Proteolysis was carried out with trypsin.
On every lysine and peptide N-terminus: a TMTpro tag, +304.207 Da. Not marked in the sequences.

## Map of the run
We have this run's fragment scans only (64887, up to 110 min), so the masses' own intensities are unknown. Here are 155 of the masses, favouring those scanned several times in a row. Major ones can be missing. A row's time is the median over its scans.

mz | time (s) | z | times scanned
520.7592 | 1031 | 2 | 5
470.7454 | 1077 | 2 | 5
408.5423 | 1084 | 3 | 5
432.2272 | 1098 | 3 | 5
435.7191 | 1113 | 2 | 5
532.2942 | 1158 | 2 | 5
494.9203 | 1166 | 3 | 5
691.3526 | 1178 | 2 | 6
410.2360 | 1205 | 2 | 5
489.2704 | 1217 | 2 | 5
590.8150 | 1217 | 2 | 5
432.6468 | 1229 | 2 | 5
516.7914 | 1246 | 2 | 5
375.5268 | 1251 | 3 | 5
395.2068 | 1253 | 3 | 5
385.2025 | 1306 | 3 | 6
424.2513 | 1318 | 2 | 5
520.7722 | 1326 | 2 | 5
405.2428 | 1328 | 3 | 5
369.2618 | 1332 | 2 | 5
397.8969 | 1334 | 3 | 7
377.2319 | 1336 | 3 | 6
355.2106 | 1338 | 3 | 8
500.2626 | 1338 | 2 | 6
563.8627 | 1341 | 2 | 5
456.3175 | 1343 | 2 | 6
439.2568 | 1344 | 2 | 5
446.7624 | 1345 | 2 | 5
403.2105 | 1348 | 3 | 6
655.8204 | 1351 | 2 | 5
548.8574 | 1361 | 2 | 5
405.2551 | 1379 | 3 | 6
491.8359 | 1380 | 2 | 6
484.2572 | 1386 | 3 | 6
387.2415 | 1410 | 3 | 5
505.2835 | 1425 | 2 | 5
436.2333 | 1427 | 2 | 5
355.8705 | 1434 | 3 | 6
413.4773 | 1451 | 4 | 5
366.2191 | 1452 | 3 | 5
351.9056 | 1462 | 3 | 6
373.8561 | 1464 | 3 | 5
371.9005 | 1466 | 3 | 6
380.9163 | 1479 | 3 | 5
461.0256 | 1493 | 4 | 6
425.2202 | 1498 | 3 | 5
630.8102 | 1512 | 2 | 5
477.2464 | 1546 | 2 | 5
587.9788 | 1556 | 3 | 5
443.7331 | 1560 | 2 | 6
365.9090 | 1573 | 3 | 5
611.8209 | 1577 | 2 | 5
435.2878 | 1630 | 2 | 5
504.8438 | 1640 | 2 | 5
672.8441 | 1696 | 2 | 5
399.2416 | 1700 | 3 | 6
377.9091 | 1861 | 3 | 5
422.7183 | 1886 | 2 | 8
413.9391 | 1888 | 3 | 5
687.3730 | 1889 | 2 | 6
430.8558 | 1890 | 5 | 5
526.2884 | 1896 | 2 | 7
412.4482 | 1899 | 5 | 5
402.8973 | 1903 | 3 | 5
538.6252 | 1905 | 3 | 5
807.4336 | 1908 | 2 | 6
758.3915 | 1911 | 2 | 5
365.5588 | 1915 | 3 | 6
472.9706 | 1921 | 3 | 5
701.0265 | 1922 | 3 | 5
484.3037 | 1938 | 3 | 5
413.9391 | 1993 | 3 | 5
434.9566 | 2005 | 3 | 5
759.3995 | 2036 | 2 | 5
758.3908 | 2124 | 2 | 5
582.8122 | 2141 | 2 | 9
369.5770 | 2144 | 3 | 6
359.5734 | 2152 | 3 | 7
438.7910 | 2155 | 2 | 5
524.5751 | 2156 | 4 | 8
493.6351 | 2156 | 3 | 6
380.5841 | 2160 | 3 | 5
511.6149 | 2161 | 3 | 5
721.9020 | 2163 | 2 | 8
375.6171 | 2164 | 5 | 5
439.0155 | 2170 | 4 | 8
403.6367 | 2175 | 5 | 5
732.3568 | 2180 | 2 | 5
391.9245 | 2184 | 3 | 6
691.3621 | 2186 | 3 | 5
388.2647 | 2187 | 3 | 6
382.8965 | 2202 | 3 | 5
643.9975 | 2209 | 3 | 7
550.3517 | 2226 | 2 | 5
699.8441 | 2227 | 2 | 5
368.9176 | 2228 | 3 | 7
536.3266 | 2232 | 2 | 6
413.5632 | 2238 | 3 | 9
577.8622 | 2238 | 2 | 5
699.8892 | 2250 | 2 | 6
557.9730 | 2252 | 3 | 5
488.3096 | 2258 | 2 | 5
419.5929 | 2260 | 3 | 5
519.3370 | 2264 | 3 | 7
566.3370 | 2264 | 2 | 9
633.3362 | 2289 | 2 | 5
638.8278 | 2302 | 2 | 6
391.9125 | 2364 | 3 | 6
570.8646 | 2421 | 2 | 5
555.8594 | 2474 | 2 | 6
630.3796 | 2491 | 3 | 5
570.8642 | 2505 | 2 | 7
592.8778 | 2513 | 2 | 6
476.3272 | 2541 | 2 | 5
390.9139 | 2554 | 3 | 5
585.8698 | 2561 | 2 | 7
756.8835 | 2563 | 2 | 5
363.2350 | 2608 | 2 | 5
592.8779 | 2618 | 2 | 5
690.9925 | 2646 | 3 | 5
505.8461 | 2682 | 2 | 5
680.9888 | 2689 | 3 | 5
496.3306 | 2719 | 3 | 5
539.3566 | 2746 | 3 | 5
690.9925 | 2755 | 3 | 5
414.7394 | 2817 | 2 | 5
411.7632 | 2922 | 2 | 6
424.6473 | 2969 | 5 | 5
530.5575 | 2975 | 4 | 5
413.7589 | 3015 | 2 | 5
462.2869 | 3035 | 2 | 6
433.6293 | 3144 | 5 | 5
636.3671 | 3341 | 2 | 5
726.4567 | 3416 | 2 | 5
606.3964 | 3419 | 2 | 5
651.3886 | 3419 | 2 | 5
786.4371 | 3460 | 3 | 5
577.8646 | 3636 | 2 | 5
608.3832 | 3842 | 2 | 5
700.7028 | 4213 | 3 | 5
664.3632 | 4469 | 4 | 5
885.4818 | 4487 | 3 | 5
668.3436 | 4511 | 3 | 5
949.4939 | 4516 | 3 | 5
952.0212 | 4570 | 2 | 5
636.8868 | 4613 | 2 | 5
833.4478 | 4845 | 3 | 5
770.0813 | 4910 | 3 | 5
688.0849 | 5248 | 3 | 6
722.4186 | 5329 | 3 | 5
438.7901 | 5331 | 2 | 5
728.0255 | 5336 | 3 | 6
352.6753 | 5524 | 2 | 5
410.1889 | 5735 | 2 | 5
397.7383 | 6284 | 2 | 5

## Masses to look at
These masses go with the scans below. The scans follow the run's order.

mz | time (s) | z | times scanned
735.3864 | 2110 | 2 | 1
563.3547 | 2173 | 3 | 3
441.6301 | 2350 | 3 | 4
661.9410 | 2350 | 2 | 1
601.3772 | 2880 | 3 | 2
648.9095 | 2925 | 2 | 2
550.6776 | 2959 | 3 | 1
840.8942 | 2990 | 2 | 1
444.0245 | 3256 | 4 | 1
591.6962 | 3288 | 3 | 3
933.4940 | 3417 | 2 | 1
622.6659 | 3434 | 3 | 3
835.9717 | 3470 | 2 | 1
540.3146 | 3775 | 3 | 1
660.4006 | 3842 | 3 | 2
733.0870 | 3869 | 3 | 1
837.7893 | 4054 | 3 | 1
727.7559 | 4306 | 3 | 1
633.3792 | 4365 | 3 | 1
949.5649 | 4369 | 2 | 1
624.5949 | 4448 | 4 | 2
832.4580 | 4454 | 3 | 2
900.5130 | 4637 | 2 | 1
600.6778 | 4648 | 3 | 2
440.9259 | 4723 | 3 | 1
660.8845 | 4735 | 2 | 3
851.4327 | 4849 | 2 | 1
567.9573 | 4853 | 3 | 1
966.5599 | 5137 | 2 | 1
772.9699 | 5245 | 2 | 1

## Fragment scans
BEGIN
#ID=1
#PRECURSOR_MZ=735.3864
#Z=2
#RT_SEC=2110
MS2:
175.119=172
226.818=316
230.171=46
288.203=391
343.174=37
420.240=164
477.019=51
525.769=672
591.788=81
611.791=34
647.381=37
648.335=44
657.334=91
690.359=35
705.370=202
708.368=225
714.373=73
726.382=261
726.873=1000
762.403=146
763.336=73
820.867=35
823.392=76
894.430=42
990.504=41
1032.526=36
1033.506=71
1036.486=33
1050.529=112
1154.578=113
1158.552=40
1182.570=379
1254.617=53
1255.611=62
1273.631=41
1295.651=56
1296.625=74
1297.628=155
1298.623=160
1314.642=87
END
Interpreted peaks: 175.119 -> y1 +R, 288.203 -> y2 +I, 708.368 -> y5 +QYE, 823.392 -> y6 +D, 1050.529 -> y8 +AR, 525.769 -> y8^2+, 420.240 -> b1 +D, 647.381 -> b3 +AR, 762.403 -> b4 +D, 1182.570 -> b7 +QYE, 591.788 -> b7^2+, 1295.651 -> b8 +I, 648.335 -> b8^2+, 690.359 -> y5-H2O, 1032.526 -> y8-H2O, 1033.506 -> y8-NH3, 1154.578 -> a7, 726.382 -> precursor-H2O^2+, 726.873 -> precursor-NH3^2+, 343.174 -> internal ARD
Candidate: DARDQYEIR
Conf.: 0.98
Also possible: n/a

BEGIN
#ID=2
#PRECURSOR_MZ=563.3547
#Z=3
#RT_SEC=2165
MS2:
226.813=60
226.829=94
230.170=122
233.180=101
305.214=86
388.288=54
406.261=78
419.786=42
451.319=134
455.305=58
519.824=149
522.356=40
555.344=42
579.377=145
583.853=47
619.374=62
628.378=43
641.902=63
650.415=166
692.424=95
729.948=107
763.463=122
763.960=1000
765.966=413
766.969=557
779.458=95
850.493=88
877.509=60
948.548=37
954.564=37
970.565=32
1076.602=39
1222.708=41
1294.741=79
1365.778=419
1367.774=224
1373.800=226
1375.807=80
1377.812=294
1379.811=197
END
Interpreted peaks: 451.319 -> y1 +K, 522.356 -> y2 +A, 579.377 -> y3 +G, 650.415 -> y4 +A, 779.458 -> y5 +E, 850.493 -> y6 +A, 641.902 -> y7^2+ +K, 406.261 -> b1 +T, 419.786 -> b2^2+ +K, 455.305 -> b3^2+ +A, 519.824 -> b4^2+ +E, 555.344 -> b5^2+ +A, 583.853 -> b6^2+ +G, 619.374 -> b7^2+ +A, 305.214 -> intact tag
Candidate: TKAEAGAK
Conf.: 0.99
Also possible: n/a

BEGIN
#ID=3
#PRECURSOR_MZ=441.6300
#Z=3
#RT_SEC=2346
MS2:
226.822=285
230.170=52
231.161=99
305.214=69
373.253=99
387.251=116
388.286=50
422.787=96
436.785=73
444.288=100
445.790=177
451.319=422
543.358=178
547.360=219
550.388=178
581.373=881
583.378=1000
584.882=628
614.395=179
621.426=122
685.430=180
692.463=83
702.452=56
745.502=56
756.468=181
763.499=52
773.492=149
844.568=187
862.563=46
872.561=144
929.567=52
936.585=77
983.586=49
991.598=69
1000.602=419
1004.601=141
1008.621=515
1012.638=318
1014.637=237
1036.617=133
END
Interpreted peaks: 451.319 -> y1 +K, 550.388 -> y2 +V, 621.426 -> y3 +A, 692.463 -> y4 +A, 763.499 -> y5 +A, 862.563 -> y6 +V, 231.161 -> b1^2+ +R, 702.452 -> b4 +VAA, 773.492 -> b5 +A, 387.251 -> b5^2+, 872.561 -> b6 +V, 436.785 -> b6^2+, 543.358 -> b2-NH3, 614.395 -> b3-NH3, 685.430 -> b4-NH3, 756.468 -> b5-NH3, 745.502 -> a5, 844.568 -> a6, 305.214 -> intact tag
Candidate: RVAAAVK
Conf.: 0.99
Also possible: n/a

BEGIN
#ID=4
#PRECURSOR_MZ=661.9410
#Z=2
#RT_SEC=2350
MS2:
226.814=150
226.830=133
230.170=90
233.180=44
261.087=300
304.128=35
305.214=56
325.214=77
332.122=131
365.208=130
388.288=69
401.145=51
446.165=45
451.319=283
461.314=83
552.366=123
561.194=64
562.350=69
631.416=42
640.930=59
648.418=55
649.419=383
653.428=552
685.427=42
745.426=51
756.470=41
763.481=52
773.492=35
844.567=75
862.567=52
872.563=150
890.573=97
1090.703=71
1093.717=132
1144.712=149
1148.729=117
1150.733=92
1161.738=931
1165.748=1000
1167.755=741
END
Same neutral mass as scan 3, at another charge and at about the same time. Shared peaks include scan 3's b5, b6, y1 and y6.
Interpreted peaks: 451.319 -> y1 +K, 862.567 -> y6, 461.314 -> b1 +R, 631.416 -> b3 +VA, 773.492 -> b5 +AA, 872.563 -> b6 +V, 685.427 -> b4-NH3, 756.470 -> b5-NH3, 844.567 -> a6, 653.428 -> precursor-NH3^2+, 305.214 -> intact tag
Candidate: RVAAAVK
Conf.: 0.90
Also possible: n/a

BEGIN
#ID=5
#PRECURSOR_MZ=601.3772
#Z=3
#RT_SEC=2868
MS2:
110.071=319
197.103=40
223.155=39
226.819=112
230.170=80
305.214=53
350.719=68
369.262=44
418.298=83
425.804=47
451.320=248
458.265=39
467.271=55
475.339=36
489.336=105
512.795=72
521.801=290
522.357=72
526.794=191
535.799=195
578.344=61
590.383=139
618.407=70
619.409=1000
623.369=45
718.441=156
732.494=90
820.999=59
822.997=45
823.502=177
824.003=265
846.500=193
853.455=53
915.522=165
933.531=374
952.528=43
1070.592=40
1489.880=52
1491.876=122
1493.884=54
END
Interpreted peaks: 451.320 -> y1 +K, 623.369 -> y3 +GD, 853.455 -> y5 +TE, 952.528 -> y6 +V, 369.262 -> b1^2+ +K, 425.804 -> b2^2+ +I, 475.339 -> b3^2+ +V, 590.383 -> b5^2+ +TE, 305.214 -> intact tag
Candidate: KIVTEGDK
Conf.: 0.90
Also possible: n/a
Another precursor seems to contribute: LATQQSHIPAK [z=3] - 489.336 -> b2, 522.357 -> y2, 619.409 -> y3, 718.441 -> b4, 732.494 -> y4, 846.500 -> b5, 933.531 -> b6, 1070.592 -> b7

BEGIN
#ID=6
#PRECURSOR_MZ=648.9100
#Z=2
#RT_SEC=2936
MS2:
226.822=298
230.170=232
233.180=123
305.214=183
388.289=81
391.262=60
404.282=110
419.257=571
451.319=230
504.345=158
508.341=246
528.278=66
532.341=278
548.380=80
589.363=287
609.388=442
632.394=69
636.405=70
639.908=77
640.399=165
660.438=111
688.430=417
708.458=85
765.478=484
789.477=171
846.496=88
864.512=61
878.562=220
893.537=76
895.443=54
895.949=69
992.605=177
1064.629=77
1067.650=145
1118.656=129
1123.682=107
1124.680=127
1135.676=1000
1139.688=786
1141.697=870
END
Interpreted peaks: 451.319 -> y1 +K, 508.341 -> y2 +G, 609.388 -> y3 +T, 708.458 -> y4 +V, 765.478 -> y5 +G, 878.562 -> y6 +I, 419.257 -> b1 +N, 532.341 -> b2 +I, 589.363 -> b3 +G, 688.430 -> b4 +V, 789.477 -> b5 +T, 846.496 -> b6 +G, 391.262 -> a1, 504.345 -> a2, 660.438 -> a4, 639.908 -> precursor-H2O^2+, 640.399 -> precursor-NH3^2+, 305.214 -> intact tag
Candidate: NIGVTGK
Conf.: 0.99
Also possible: n/a

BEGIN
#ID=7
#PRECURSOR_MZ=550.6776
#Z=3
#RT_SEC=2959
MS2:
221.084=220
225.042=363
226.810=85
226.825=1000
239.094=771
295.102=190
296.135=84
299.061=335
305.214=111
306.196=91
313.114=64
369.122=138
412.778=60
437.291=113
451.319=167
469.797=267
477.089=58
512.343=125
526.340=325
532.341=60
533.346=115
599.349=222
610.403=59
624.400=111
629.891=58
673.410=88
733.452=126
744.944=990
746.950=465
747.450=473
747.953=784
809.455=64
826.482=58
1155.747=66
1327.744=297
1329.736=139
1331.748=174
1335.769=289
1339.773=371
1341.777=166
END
Interpreted peaks: 599.349 -> y5, 826.482 -> y7 +NL, 629.891 -> y8^2+ +K, 412.778 -> b2^2+ +SK, 469.797 -> b3^2+ +N, 526.340 -> b4^2+ +L, 624.400 -> b6^2+ +PV, 809.455 -> y7-NH3, 305.214 -> intact tag
Candidate: SKNLPVVER
Conf.: 0.90
Also possible: n/a

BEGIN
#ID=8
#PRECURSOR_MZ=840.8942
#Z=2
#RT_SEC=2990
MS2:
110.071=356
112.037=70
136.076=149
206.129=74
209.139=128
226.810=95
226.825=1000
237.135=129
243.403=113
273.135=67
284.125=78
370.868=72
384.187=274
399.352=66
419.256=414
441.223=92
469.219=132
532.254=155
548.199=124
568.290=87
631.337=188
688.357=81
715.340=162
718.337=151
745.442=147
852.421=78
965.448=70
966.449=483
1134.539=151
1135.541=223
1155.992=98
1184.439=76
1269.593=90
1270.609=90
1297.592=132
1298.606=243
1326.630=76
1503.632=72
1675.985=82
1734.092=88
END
Interpreted peaks: 384.187 -> y3 +HVE, 715.340 -> y6 +PAY, 419.256 -> b1 +N, 631.337 -> b3 +PD, 688.357 -> b4 +G, 966.449 -> b6 +YD, 1134.539 -> b8 +PA, 1297.592 -> b9 +Y, 284.125 -> internal DPA, 469.219 -> internal PAYH, 548.199 -> internal PDGYD, 568.290 -> internal PAYHV, 110.071 -> imm H, 136.076 -> imm Y
Candidate: NPDGYDPAYHVE
Conf.: 0.99
Also possible: n/a

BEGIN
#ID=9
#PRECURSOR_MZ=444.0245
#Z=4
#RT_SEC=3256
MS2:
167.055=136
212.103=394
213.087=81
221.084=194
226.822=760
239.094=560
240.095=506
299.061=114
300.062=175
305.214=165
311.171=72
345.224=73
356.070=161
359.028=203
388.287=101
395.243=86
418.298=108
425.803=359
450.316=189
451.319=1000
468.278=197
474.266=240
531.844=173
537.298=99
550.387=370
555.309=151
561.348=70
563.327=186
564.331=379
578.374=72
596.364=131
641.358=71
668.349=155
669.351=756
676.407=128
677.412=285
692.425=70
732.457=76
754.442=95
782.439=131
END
Interpreted peaks: 451.319 -> y1 +K, 418.298 -> b1 +L, 425.803 -> b2^2+ +K, 531.844 -> b4^2+ +PD, 596.364 -> b5^2+ +E, 305.214 -> intact tag
Candidate: LKPDEMK
Conf.: 0.99
Also possible: n/a

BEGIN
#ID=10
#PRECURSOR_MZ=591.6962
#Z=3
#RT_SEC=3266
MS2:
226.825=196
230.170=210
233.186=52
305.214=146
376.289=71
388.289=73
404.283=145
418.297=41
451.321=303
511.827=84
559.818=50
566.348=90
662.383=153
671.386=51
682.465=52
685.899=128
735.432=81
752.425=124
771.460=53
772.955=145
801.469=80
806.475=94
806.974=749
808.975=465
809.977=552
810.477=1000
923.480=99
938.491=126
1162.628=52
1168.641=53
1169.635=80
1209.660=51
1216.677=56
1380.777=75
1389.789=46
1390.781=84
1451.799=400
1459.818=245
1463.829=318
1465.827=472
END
Interpreted peaks: 451.321 -> y1 +K, 923.480 -> y5, 418.297 -> b1 +L, 305.214 -> intact tag
Candidate: LKPDEMK
Conf.: 0.90
Also possible: n/a

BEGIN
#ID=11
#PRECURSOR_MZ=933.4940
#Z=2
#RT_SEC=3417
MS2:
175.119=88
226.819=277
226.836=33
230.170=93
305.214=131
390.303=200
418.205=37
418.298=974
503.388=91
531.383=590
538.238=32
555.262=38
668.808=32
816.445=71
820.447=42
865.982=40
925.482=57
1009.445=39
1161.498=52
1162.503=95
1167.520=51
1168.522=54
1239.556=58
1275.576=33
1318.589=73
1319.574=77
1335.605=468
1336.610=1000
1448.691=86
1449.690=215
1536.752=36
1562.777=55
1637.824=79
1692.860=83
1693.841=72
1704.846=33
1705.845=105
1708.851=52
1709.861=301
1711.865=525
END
Interpreted peaks: 175.119 -> y1 +R, 418.205 -> y3 +QD, 555.262 -> y4 +H, 1009.445 -> y8, 1167.520 -> y10 +GT, 1335.605 -> y12 +PA, 1448.691 -> y13 +I, 418.298 -> b1 +L, 531.383 -> b2 +I, 538.238 -> y4-NH3, 1318.589 -> y12-NH3, 390.303 -> a1, 503.388 -> a2, 305.214 -> intact tag, 1168.522 -> y10 isotope
Candidate: LIPAGTGYAYHQDR
Conf.: 0.99
Also possible: n/a

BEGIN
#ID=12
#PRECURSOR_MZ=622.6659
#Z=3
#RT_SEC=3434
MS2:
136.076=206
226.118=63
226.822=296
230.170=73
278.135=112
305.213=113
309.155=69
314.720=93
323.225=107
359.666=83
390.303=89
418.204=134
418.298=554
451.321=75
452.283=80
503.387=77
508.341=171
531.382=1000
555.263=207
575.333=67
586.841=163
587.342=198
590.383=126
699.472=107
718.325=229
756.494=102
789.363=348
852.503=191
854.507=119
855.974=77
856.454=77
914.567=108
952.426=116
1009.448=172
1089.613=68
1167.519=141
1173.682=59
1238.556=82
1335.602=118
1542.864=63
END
Same neutral mass as scan 11, in a different charge state and at about the same time. Recurring here: that scan's b1, b2, y3, y4, y8, y10 and y12.
Interpreted peaks: 418.204 -> y3 +QDR, 555.263 -> y4 +H, 278.135 -> y4^2+, 718.325 -> y5 +Y, 359.666 -> y5^2+, 789.363 -> y6 +A, 952.426 -> y7 +Y, 1009.448 -> y8 +G, 1167.519 -> y10 +GT, 1238.556 -> y11 +A, 1335.602 -> y12 +P, 418.298 -> b1 +L, 531.382 -> b2 +I, 699.472 -> b4 +PA, 756.494 -> b5 +G, 914.567 -> b7 +TG, 390.303 -> a1, 503.387 -> a2, 226.118 -> internal PAG, 136.076 -> imm Y, 305.213 -> intact tag
Candidate: LIPAGTGYAYHQDR
Conf.: 0.99
Also possible: n/a

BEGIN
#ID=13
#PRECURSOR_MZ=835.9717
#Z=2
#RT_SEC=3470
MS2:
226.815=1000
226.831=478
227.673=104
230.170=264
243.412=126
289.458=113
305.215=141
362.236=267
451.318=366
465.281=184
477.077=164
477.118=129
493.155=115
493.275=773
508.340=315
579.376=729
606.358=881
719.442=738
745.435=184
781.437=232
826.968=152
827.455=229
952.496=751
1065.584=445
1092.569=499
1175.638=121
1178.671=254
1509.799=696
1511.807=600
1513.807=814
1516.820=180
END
Interpreted peaks: 451.318 -> y1 +K, 508.340 -> y2 +G, 579.376 -> y3 +A, 781.437 -> y5 +SD, 952.496 -> y7 +GN, 1065.584 -> y8 +I, 1178.671 -> y9 +I, 362.236 -> b1 +G, 493.275 -> b2 +M, 606.358 -> b3 +I, 719.442 -> b4 +I, 1092.569 -> b8, 465.281 -> a2, 826.968 -> precursor-H2O^2+, 827.455 -> precursor-NH3^2+, 305.215 -> intact tag
Candidate: GMIIGNSDAGK
Conf.: 0.99
Also possible: n/a

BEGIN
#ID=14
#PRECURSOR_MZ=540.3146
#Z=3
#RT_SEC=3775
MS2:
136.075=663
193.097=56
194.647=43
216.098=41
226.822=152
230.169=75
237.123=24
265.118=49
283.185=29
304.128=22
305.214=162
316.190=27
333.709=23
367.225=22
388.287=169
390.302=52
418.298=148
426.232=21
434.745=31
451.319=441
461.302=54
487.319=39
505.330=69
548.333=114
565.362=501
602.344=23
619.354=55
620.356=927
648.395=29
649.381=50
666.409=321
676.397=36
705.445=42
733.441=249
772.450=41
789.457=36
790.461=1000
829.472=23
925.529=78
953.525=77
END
Interpreted peaks: 451.319 -> y1 +K, 565.362 -> y2 +N, 283.185 -> y2^2+, 666.409 -> y3 +T, 333.709 -> y3^2+, 829.472 -> y4 +Y, 418.298 -> b1 +L, 505.330 -> b2 +S, 620.356 -> b3 +D, 733.441 -> b4 +L, 790.461 -> b5 +G, 953.525 -> b6 +Y, 548.333 -> y2-NH3, 648.395 -> y3-H2O, 649.381 -> y3-NH3, 434.745 -> y5-H2O^2+, 487.319 -> b2-H2O, 602.344 -> b3-H2O, 772.450 -> b5-H2O, 390.302 -> a1, 705.445 -> a4, 925.529 -> a6, 216.098 -> internal TN, 237.123 -> internal YT-CO, 265.118 -> internal YT, 136.075 -> imm Y, 305.214 -> intact tag
Candidate: LSDLGYTNK
Conf.: 0.99
Also possible: n/a

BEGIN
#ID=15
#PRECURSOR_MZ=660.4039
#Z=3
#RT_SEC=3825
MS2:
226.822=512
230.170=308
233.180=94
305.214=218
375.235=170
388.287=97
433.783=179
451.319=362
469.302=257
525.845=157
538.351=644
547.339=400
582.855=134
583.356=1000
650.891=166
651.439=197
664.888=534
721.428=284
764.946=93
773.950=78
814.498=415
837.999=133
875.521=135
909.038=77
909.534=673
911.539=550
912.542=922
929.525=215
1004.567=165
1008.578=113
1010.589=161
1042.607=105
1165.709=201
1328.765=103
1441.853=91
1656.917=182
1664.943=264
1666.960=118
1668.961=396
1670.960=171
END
Interpreted peaks: 451.319 -> y1 +K, 538.351 -> y2 +S, 651.439 -> y3 +I, 814.498 -> y4 +Y, 929.525 -> y5 +D, 1042.607 -> y6 +L, 433.783 -> b2^2+ +KE, 469.302 -> b3^2+ +A, 525.845 -> b4^2+ +L, 1165.709 -> b5 +D, 583.356 -> b5^2+, 1328.765 -> b6 +Y, 664.888 -> b6^2+, 1441.853 -> b7 +I, 721.428 -> b7^2+, 764.946 -> b8^2+ +S, 305.214 -> intact tag
Candidate: KEALDYISK
Conf.: 0.99
Also possible: n/a

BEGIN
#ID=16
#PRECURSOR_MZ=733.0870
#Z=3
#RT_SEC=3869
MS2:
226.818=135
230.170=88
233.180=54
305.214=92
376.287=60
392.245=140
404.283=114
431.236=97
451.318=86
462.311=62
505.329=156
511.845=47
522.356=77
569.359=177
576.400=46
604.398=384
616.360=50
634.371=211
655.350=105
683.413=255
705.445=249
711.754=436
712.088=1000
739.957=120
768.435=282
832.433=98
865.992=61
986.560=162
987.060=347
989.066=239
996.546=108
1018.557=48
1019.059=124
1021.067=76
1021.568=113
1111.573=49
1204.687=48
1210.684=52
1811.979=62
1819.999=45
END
Interpreted peaks: 832.433 -> y7, 404.283 -> b1 +V, 462.311 -> b3^2+ +SK, 511.845 -> b4^2+ +V, 569.359 -> b5^2+ +D, 683.413 -> b7^2+ +LD, 739.957 -> b8^2+ +L, 655.350 -> y6-CH4SO, 768.435 -> y7-CH4SO, 996.546 -> y9-CH4SO, 1111.573 -> y10-CH4SO, 376.287 -> a1, 711.754 -> precursor-CH4SO^3+, 305.214 -> intact tag, 712.088 -> precursor-CH4SO^3+ isotope
Candidate: VSKVDLDLPTM(ox)QAR
Conf.: 0.90
Also possible: n/a

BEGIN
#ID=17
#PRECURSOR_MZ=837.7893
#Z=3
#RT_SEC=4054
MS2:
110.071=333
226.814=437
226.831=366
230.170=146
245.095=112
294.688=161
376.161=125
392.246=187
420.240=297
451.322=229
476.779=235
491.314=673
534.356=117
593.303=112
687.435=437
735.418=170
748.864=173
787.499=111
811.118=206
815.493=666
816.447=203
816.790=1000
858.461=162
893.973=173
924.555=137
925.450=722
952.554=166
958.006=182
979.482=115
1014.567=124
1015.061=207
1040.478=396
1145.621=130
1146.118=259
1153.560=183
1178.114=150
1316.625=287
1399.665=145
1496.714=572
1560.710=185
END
Interpreted peaks: 451.322 -> y1 +K, 420.240 -> b1 +D, 735.418 -> b11^2+, 534.356 -> y2-CH4SO, 392.246 -> a1, 491.314 -> a2
Candidate: DVRPPAELISSMNAQM(ox)K
Conf.: 0.45
Also possible: DVRPPAELISSM(ox)NAQMK (0.15)

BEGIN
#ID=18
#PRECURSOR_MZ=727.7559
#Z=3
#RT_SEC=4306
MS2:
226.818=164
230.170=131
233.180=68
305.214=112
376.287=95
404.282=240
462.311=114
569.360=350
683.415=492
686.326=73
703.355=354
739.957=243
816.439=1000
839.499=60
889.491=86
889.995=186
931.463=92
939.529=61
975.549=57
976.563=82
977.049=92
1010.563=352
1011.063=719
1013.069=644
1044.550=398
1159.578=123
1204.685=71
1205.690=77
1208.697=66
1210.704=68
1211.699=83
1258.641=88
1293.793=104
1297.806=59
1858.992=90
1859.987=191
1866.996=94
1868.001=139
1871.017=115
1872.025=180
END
Relative to scan 16, the neutral mass is about 15.99 Da lighter. Recurring here: that scan's b1, b3^2+, b5^2+, b7^2+ and b8^2+. Shifted by that mass: that scan's y7 to 816.439.
Interpreted peaks: 703.355 -> y6, 816.439 -> y7 +L, 931.463 -> y8 +D, 1044.550 -> y9 +L, 1159.578 -> y10 +D, 1258.641 -> y11 +V, 889.491 -> y13^2+ +SK, 404.282 -> b1 +V, 462.311 -> b3^2+ +SK, 569.360 -> b5^2+ +VD, 683.415 -> b7^2+ +LD, 739.957 -> b8^2+ +L, 686.326 -> y6-NH3, 376.287 -> a1, 305.214 -> intact tag
Candidate: VSKVDLDLPTMQAR
Conf.: 0.99
Also possible: n/a

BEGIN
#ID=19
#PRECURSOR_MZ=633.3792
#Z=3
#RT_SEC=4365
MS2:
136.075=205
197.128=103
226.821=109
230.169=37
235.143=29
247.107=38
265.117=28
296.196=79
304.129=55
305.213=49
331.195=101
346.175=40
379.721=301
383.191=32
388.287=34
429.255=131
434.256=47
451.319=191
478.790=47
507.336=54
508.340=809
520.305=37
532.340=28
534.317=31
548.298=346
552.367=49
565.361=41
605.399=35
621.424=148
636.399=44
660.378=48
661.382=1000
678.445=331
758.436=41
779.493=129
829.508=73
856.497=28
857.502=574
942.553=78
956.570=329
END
Interpreted peaks: 451.319 -> y1 +K, 508.340 -> y2 +G, 621.424 -> y3 +I, 678.445 -> y4 +G, 779.493 -> y5 +T, 942.553 -> y6 +Y, 434.256 -> b1 +E, 548.298 -> b2 +N, 661.382 -> b3 +I, 758.436 -> b4 +P, 857.502 -> b5 +V, 956.570 -> b6 +V, 520.305 -> a2, 829.508 -> a5, 197.128 -> internal PV, 247.107 -> internal YT-H2O, 265.117 -> internal YT, 296.196 -> internal PVV, 136.075 -> imm Y, 305.213 -> intact tag
Candidate: ENIPVVYTGIGK
Conf.: 0.99
Also possible: n/a

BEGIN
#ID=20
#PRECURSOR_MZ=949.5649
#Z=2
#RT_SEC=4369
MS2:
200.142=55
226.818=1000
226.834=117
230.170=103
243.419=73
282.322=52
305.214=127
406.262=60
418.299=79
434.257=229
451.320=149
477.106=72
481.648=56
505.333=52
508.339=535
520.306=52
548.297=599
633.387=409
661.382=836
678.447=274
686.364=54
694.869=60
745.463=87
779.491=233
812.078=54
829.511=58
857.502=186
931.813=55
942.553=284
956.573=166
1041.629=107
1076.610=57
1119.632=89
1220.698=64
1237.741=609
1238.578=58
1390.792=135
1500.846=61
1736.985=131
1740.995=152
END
Same neutral mass as scan 19, in a different charge state and at about the same time. The peaks in common include that scan's b3, b5, b6, y1, y2, y4, y5 and y6.
Interpreted peaks: 451.320 -> y1 +K, 508.339 -> y2 +G, 678.447 -> y4 +GI, 779.491 -> y5 +T, 942.553 -> y6 +Y, 1041.629 -> y7 +V, 1237.741 -> y9 +PV, 434.257 -> b1 +E, 548.297 -> b2 +N, 661.382 -> b3 +I, 857.502 -> b5 +PV, 956.573 -> b6 +V, 1119.632 -> b7 +Y, 1220.698 -> b8 +T, 1390.792 -> b10 +GI, 406.262 -> a1, 520.306 -> a2, 633.387 -> a3, 829.511 -> a5, 305.214 -> intact tag
Candidate: ENIPVVYTGIGK
Conf.: 0.99
Also possible: n/a

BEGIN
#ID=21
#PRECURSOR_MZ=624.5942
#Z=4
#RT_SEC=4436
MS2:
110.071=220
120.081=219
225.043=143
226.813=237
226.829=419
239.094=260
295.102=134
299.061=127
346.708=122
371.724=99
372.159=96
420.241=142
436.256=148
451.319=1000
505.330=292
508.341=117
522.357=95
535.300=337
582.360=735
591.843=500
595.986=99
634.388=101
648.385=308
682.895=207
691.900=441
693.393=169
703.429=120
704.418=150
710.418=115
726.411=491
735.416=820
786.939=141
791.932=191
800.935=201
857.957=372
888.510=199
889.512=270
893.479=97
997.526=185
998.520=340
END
Interpreted peaks: 451.319 -> y1 +K, 582.360 -> y2 +M, 710.418 -> y3 +Q, 420.241 -> b1 +D, 535.300 -> b7^2+, 591.843 -> b8^2+ +L, 648.385 -> b9^2+ +I, 691.900 -> b10^2+ +S, 735.416 -> b11^2+ +S, 800.935 -> b12^2+ +M, 857.957 -> b13^2+ +N, 893.479 -> b14^2+ +A, 693.393 -> y3-NH3, 682.895 -> b10-H2O^2+, 726.411 -> b11-H2O^2+, 791.932 -> b12-H2O^2+
Candidate: DVRPPAELISSMNAQMK
Conf.: 0.99
Also possible: n/a

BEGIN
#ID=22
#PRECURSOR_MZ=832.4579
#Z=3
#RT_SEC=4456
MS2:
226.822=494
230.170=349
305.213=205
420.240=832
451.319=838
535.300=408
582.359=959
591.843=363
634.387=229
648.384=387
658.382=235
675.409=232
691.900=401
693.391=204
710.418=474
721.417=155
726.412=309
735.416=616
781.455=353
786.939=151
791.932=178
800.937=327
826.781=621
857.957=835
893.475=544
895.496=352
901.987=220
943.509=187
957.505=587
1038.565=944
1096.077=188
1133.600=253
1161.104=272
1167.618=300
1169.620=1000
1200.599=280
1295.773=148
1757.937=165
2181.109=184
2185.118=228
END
The same neutral mass as scan 21, in a different charge state and at about the same time. Shared peaks include that scan's b10^2+, b11^2+, b12^2+, b13^2+, b14^2+, y1, y2 and y3.
Interpreted peaks: 451.319 -> y1 +K, 582.359 -> y2 +M, 710.418 -> y3 +Q, 781.455 -> y4 +A, 895.496 -> y5 +N, 1200.599 -> y8 +SSM, 1038.565 -> y16^2+, 420.240 -> b1 +D, 675.409 -> b3 +VR, 535.300 -> b7^2+, 591.843 -> b8^2+ +L, 1295.773 -> b9 +I, 648.384 -> b9^2+, 691.900 -> b10^2+ +S, 735.416 -> b11^2+ +S, 800.937 -> b12^2+ +M, 857.957 -> b13^2+ +N, 893.475 -> b14^2+ +A, 957.505 -> b15^2+ +Q, 693.391 -> y3-NH3, 658.382 -> b3-NH3, 726.412 -> b11-H2O^2+, 791.932 -> b12-H2O^2+, 826.781 -> precursor-NH3^3+, 305.213 -> intact tag
Candidate: DVRPPAELISSMNAQMK
Conf.: 0.99
Also possible: n/a

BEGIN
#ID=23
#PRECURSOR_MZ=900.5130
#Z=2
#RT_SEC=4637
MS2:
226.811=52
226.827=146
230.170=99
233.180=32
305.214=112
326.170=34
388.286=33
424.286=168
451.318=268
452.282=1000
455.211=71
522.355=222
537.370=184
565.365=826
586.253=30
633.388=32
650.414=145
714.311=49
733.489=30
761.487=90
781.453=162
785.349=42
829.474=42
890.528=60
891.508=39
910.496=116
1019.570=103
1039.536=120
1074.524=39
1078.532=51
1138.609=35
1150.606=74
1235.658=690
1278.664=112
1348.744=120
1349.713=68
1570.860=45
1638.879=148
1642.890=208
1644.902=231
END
Interpreted peaks: 451.318 -> y1 +K, 522.355 -> y2 +A, 650.414 -> y3 +Q, 781.453 -> y4 +M, 910.496 -> y5 +E, 1039.536 -> y6 +E, 1138.609 -> y7 +V, 1235.658 -> y8 +P, 1348.744 -> y9 +I, 452.282 -> b1 +F, 565.365 -> b2 +I, 761.487 -> b4 +PV, 890.528 -> b5 +E, 1019.570 -> b6 +E, 1150.606 -> b7 +M, 1278.664 -> b8 +Q, 1349.713 -> b9 +A, 633.388 -> y3-NH3, 424.286 -> a1, 537.370 -> a2, 733.489 -> a4, 891.508 -> precursor-H2O^2+, 326.170 -> internal PVE, 455.211 -> internal PVEE, 586.253 -> internal PVEEM, 714.311 -> internal PVEEMQ, 305.214 -> intact tag
Candidate: FIPVEEMQAK
Conf.: 0.99
Also possible: n/a

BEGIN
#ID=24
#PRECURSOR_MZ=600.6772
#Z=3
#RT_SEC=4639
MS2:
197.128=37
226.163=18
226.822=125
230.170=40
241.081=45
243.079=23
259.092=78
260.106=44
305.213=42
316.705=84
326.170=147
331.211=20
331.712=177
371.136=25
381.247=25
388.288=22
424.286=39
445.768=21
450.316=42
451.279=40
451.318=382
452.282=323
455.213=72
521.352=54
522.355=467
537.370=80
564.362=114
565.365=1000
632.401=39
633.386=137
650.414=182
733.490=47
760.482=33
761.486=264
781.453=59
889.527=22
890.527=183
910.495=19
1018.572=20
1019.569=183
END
The same neutral mass as scan 23, at another charge and at about the same time. Shared peaks include that scan's b4, b5, b6, y1, y2, y3, y4 and y5.
Interpreted peaks: 451.318 -> y1 +K, 226.163 -> y1^2+, 522.355 -> y2 +A, 650.414 -> y3 +Q, 781.453 -> y4 +M, 910.495 -> y5 +E, 452.282 -> b1 +F, 565.365 -> b2 +I, 761.486 -> b4 +PV, 890.527 -> b5 +E, 1019.569 -> b6 +E, 632.401 -> y3-H2O, 633.386 -> y3-NH3, 424.286 -> a1, 537.370 -> a2, 733.490 -> a4, 197.128 -> internal PV, 241.081 -> internal EE-H2O, 259.092 -> internal EE, 260.106 -> internal MQ, 326.170 -> internal PVE, 455.213 -> internal PVEE, 305.213 -> intact tag
Candidate: FIPVEEMQAK
Conf.: 0.99
Also possible: n/a

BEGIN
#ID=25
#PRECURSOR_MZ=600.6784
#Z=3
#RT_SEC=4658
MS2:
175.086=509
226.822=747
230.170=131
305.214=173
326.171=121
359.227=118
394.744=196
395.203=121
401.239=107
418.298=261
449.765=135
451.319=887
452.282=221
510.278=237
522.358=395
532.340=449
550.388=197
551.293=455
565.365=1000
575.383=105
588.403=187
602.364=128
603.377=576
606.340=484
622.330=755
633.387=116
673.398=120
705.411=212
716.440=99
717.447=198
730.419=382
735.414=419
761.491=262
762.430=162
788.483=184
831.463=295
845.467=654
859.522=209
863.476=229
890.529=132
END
The same neutral mass as scan 23, at another charge and at about the same time. Recurring here: scan 23's b1, b2, b4, b5, y1 and y2.
Interpreted peaks: 451.319 -> y1 +K, 522.358 -> y2 +A, 452.282 -> b1 +F, 565.365 -> b2 +I, 761.491 -> b4 +PV, 890.529 -> b5 +E, 633.387 -> y3-NH3, 326.171 -> internal PVE, 305.214 -> intact tag
Candidate: FIPVEEMQAK
Conf.: 0.99
Also possible: n/a

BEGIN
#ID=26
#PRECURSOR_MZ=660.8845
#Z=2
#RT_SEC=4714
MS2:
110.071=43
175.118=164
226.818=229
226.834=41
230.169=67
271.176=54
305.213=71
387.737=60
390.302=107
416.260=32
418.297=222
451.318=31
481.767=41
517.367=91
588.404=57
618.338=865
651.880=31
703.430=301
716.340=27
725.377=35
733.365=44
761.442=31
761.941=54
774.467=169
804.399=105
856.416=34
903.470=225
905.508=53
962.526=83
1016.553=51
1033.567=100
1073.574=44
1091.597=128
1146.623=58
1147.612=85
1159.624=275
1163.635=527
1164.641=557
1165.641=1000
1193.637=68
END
Interpreted peaks: 175.118 -> y1 +R, 416.260 -> y4 +GAL, 618.338 -> y6 +AM, 733.365 -> y7 +D, 804.399 -> y8 +A, 903.470 -> y9 +V, 418.297 -> b1 +I, 517.367 -> b2 +V, 588.404 -> b3 +A, 703.430 -> b4 +D, 774.467 -> b5 +A, 905.508 -> b6 +M, 962.526 -> b7 +G, 1033.567 -> b8 +A, 271.176 -> y2-NH3, 716.340 -> y7-NH3, 390.302 -> a1, 651.880 -> precursor-H2O^2+, 305.213 -> intact tag
Candidate: IVADAMGALR
Conf.: 0.99
Also possible: n/a

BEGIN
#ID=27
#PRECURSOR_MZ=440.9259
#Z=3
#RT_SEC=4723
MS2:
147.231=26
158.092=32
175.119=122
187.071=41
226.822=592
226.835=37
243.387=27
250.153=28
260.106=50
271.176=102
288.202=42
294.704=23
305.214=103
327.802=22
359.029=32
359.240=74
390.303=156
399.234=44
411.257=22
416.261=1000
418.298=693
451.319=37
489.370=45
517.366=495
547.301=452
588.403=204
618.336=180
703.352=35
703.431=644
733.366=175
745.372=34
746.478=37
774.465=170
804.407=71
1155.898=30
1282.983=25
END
Same neutral mass as scan 26, in a different charge state and at about the same time. Recurring here: that scan's b3, b4, b5, y1, y4, y6, y7 and y8.
Interpreted peaks: 175.119 -> y1 +R, 288.202 -> y2 +L, 359.240 -> y3 +A, 416.261 -> y4 +G, 547.301 -> y5 +M, 618.336 -> y6 +A, 733.366 -> y7 +D, 804.407 -> y8 +A, 418.298 -> b1 +I, 517.366 -> b2 +V, 588.403 -> b3 +A, 703.431 -> b4 +D, 774.465 -> b5 +A, 158.092 -> y1-NH3, 271.176 -> y2-NH3, 399.234 -> y4-NH3, 390.303 -> a1, 489.370 -> a2, 187.071 -> internal AD, 260.106 -> internal AMG, 305.214 -> intact tag
Candidate: IVADAMGALR
Conf.: 0.99
Also possible: n/a

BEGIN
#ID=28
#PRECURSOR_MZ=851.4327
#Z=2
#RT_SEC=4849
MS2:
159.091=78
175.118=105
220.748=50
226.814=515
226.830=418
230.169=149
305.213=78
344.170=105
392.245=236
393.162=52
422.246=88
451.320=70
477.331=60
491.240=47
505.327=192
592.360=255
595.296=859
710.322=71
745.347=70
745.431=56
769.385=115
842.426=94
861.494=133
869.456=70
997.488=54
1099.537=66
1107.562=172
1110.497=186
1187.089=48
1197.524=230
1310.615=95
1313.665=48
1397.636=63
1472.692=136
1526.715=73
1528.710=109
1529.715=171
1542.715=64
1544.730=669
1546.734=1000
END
Interpreted peaks: 175.118 -> y1 +R, 595.296 -> y4 +SFW, 710.322 -> y5 +D, 1110.497 -> y9, 1197.524 -> y10 +S, 1310.615 -> y11 +I, 392.245 -> b1 +S, 505.327 -> b2 +I, 592.360 -> b3 +S, 861.494 -> b6 +PTA, 1107.562 -> b8 +MD, 344.170 -> y2-NH3, 491.240 -> y3-NH3, 477.331 -> a2, 842.426 -> precursor-H2O^2+, 159.091 -> imm W, 305.213 -> intact tag
Candidate: SISPTAMDSFWR
Conf.: 0.99
Also possible: n/a

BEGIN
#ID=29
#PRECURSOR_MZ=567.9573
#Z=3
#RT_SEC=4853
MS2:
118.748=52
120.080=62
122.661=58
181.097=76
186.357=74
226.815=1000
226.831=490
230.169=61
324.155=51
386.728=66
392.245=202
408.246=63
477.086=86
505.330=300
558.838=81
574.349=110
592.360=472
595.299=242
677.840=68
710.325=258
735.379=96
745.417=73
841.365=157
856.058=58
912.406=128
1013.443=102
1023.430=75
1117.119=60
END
Same neutral mass as scan 28, at another charge and at about the same time. Recurring here: that scan's b1, b2, b3, y4 and y5.
Interpreted peaks: 595.299 -> y4, 710.325 -> y5 +D, 841.365 -> y6 +M, 912.406 -> y7 +A, 1013.443 -> y8 +T, 392.245 -> b1 +S, 505.330 -> b2 +I, 592.360 -> b3 +S, 574.349 -> b3-H2O, 120.080 -> imm F
Candidate: SISPTAMDSFWR
Conf.: 0.99
Also possible: n/a

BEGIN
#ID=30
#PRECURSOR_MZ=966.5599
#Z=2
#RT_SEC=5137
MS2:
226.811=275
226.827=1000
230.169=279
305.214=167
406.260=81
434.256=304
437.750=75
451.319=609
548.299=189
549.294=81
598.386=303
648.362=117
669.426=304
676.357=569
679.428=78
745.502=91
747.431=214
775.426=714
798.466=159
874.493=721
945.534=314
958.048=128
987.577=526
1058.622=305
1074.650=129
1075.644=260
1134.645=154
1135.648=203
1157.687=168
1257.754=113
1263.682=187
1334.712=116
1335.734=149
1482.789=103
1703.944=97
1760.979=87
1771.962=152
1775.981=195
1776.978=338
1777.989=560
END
Interpreted peaks: 451.319 -> y1 +K, 598.386 -> y2 +F, 669.426 -> y3 +A, 798.466 -> y4 +E, 945.534 -> y5 +F, 1058.622 -> y6 +L, 1157.687 -> y7 +V, 434.256 -> b1 +E, 548.299 -> b2 +N, 676.357 -> b3 +Q, 775.426 -> b4 +V, 874.493 -> b5 +V, 987.577 -> b6 +L, 1134.645 -> b7 +F, 1263.682 -> b8 +E, 1334.712 -> b9 +A, 406.260 -> a1, 648.362 -> a3, 747.431 -> a4, 958.048 -> precursor-NH3^2+, 305.214 -> intact tag, 1135.648 -> b7 isotope
Candidate: ENQVVLFEAFK
Conf.: 0.99
Also possible: n/a

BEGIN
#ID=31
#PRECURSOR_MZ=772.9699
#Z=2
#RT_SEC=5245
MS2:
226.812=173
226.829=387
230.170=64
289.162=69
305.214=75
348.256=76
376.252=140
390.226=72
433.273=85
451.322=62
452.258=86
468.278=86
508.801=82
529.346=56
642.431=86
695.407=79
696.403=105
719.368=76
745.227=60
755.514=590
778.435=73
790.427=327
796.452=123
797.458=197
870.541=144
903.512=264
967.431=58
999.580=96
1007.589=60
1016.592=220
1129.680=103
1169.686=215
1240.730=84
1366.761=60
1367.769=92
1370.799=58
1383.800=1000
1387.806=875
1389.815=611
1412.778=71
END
Interpreted peaks: 529.346 -> y5, 642.431 -> y6 +I, 755.514 -> y7 +I, 870.541 -> y8 +D, 999.580 -> y9 +E, 1169.686 -> y11 +GI, 376.252 -> b1 +A, 433.273 -> b2 +G, 790.427 -> b5 +IED, 903.512 -> b6 +I, 1016.592 -> b7 +I, 1129.680 -> b8 +L, 348.256 -> a1, 305.214 -> intact tag
Candidate: AGIEDIILIAGR
Conf.: 0.99
Also possible: n/a

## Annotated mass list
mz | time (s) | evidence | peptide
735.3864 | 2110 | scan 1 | DARDQYEIR
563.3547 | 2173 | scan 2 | TKAEAGAK
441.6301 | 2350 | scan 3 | RVAAAVK
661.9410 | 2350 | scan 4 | RVAAAVK
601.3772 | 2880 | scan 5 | KIVTEGDK
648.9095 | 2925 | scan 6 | NIGVTGK
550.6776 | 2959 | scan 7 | SKNLPVVER
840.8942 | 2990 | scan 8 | NPDGYDPAYHVE
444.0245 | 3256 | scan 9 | LKPDEMK
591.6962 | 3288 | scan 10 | LKPDEMK
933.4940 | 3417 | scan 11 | LIPAGTGYAYHQDR
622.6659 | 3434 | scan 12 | LIPAGTGYAYHQDR
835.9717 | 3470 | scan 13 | GMIIGNSDAGK
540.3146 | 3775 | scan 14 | LSDLGYTNK
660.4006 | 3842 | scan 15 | KEALDYISK
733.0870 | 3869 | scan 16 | VSKVDLDLPTM(ox)QAR
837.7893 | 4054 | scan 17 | DVRPPAELISSMNAQM(ox)K (only a guess)
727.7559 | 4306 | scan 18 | VSKVDLDLPTMQAR
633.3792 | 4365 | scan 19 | ENIPVVYTGIGK
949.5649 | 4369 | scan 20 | ENIPVVYTGIGK
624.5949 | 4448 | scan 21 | DVRPPAELISSMNAQMK
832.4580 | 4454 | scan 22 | DVRPPAELISSMNAQMK
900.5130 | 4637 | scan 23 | FIPVEEMQAK
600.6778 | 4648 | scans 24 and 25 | FIPVEEMQAK
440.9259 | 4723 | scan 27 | IVADAMGALR
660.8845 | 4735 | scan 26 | IVADAMGALR
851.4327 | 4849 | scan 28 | SISPTAMDSFWR
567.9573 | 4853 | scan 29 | SISPTAMDSFWR
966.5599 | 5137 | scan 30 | ENQVVLFEAFK
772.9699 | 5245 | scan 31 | AGIEDIILIAGR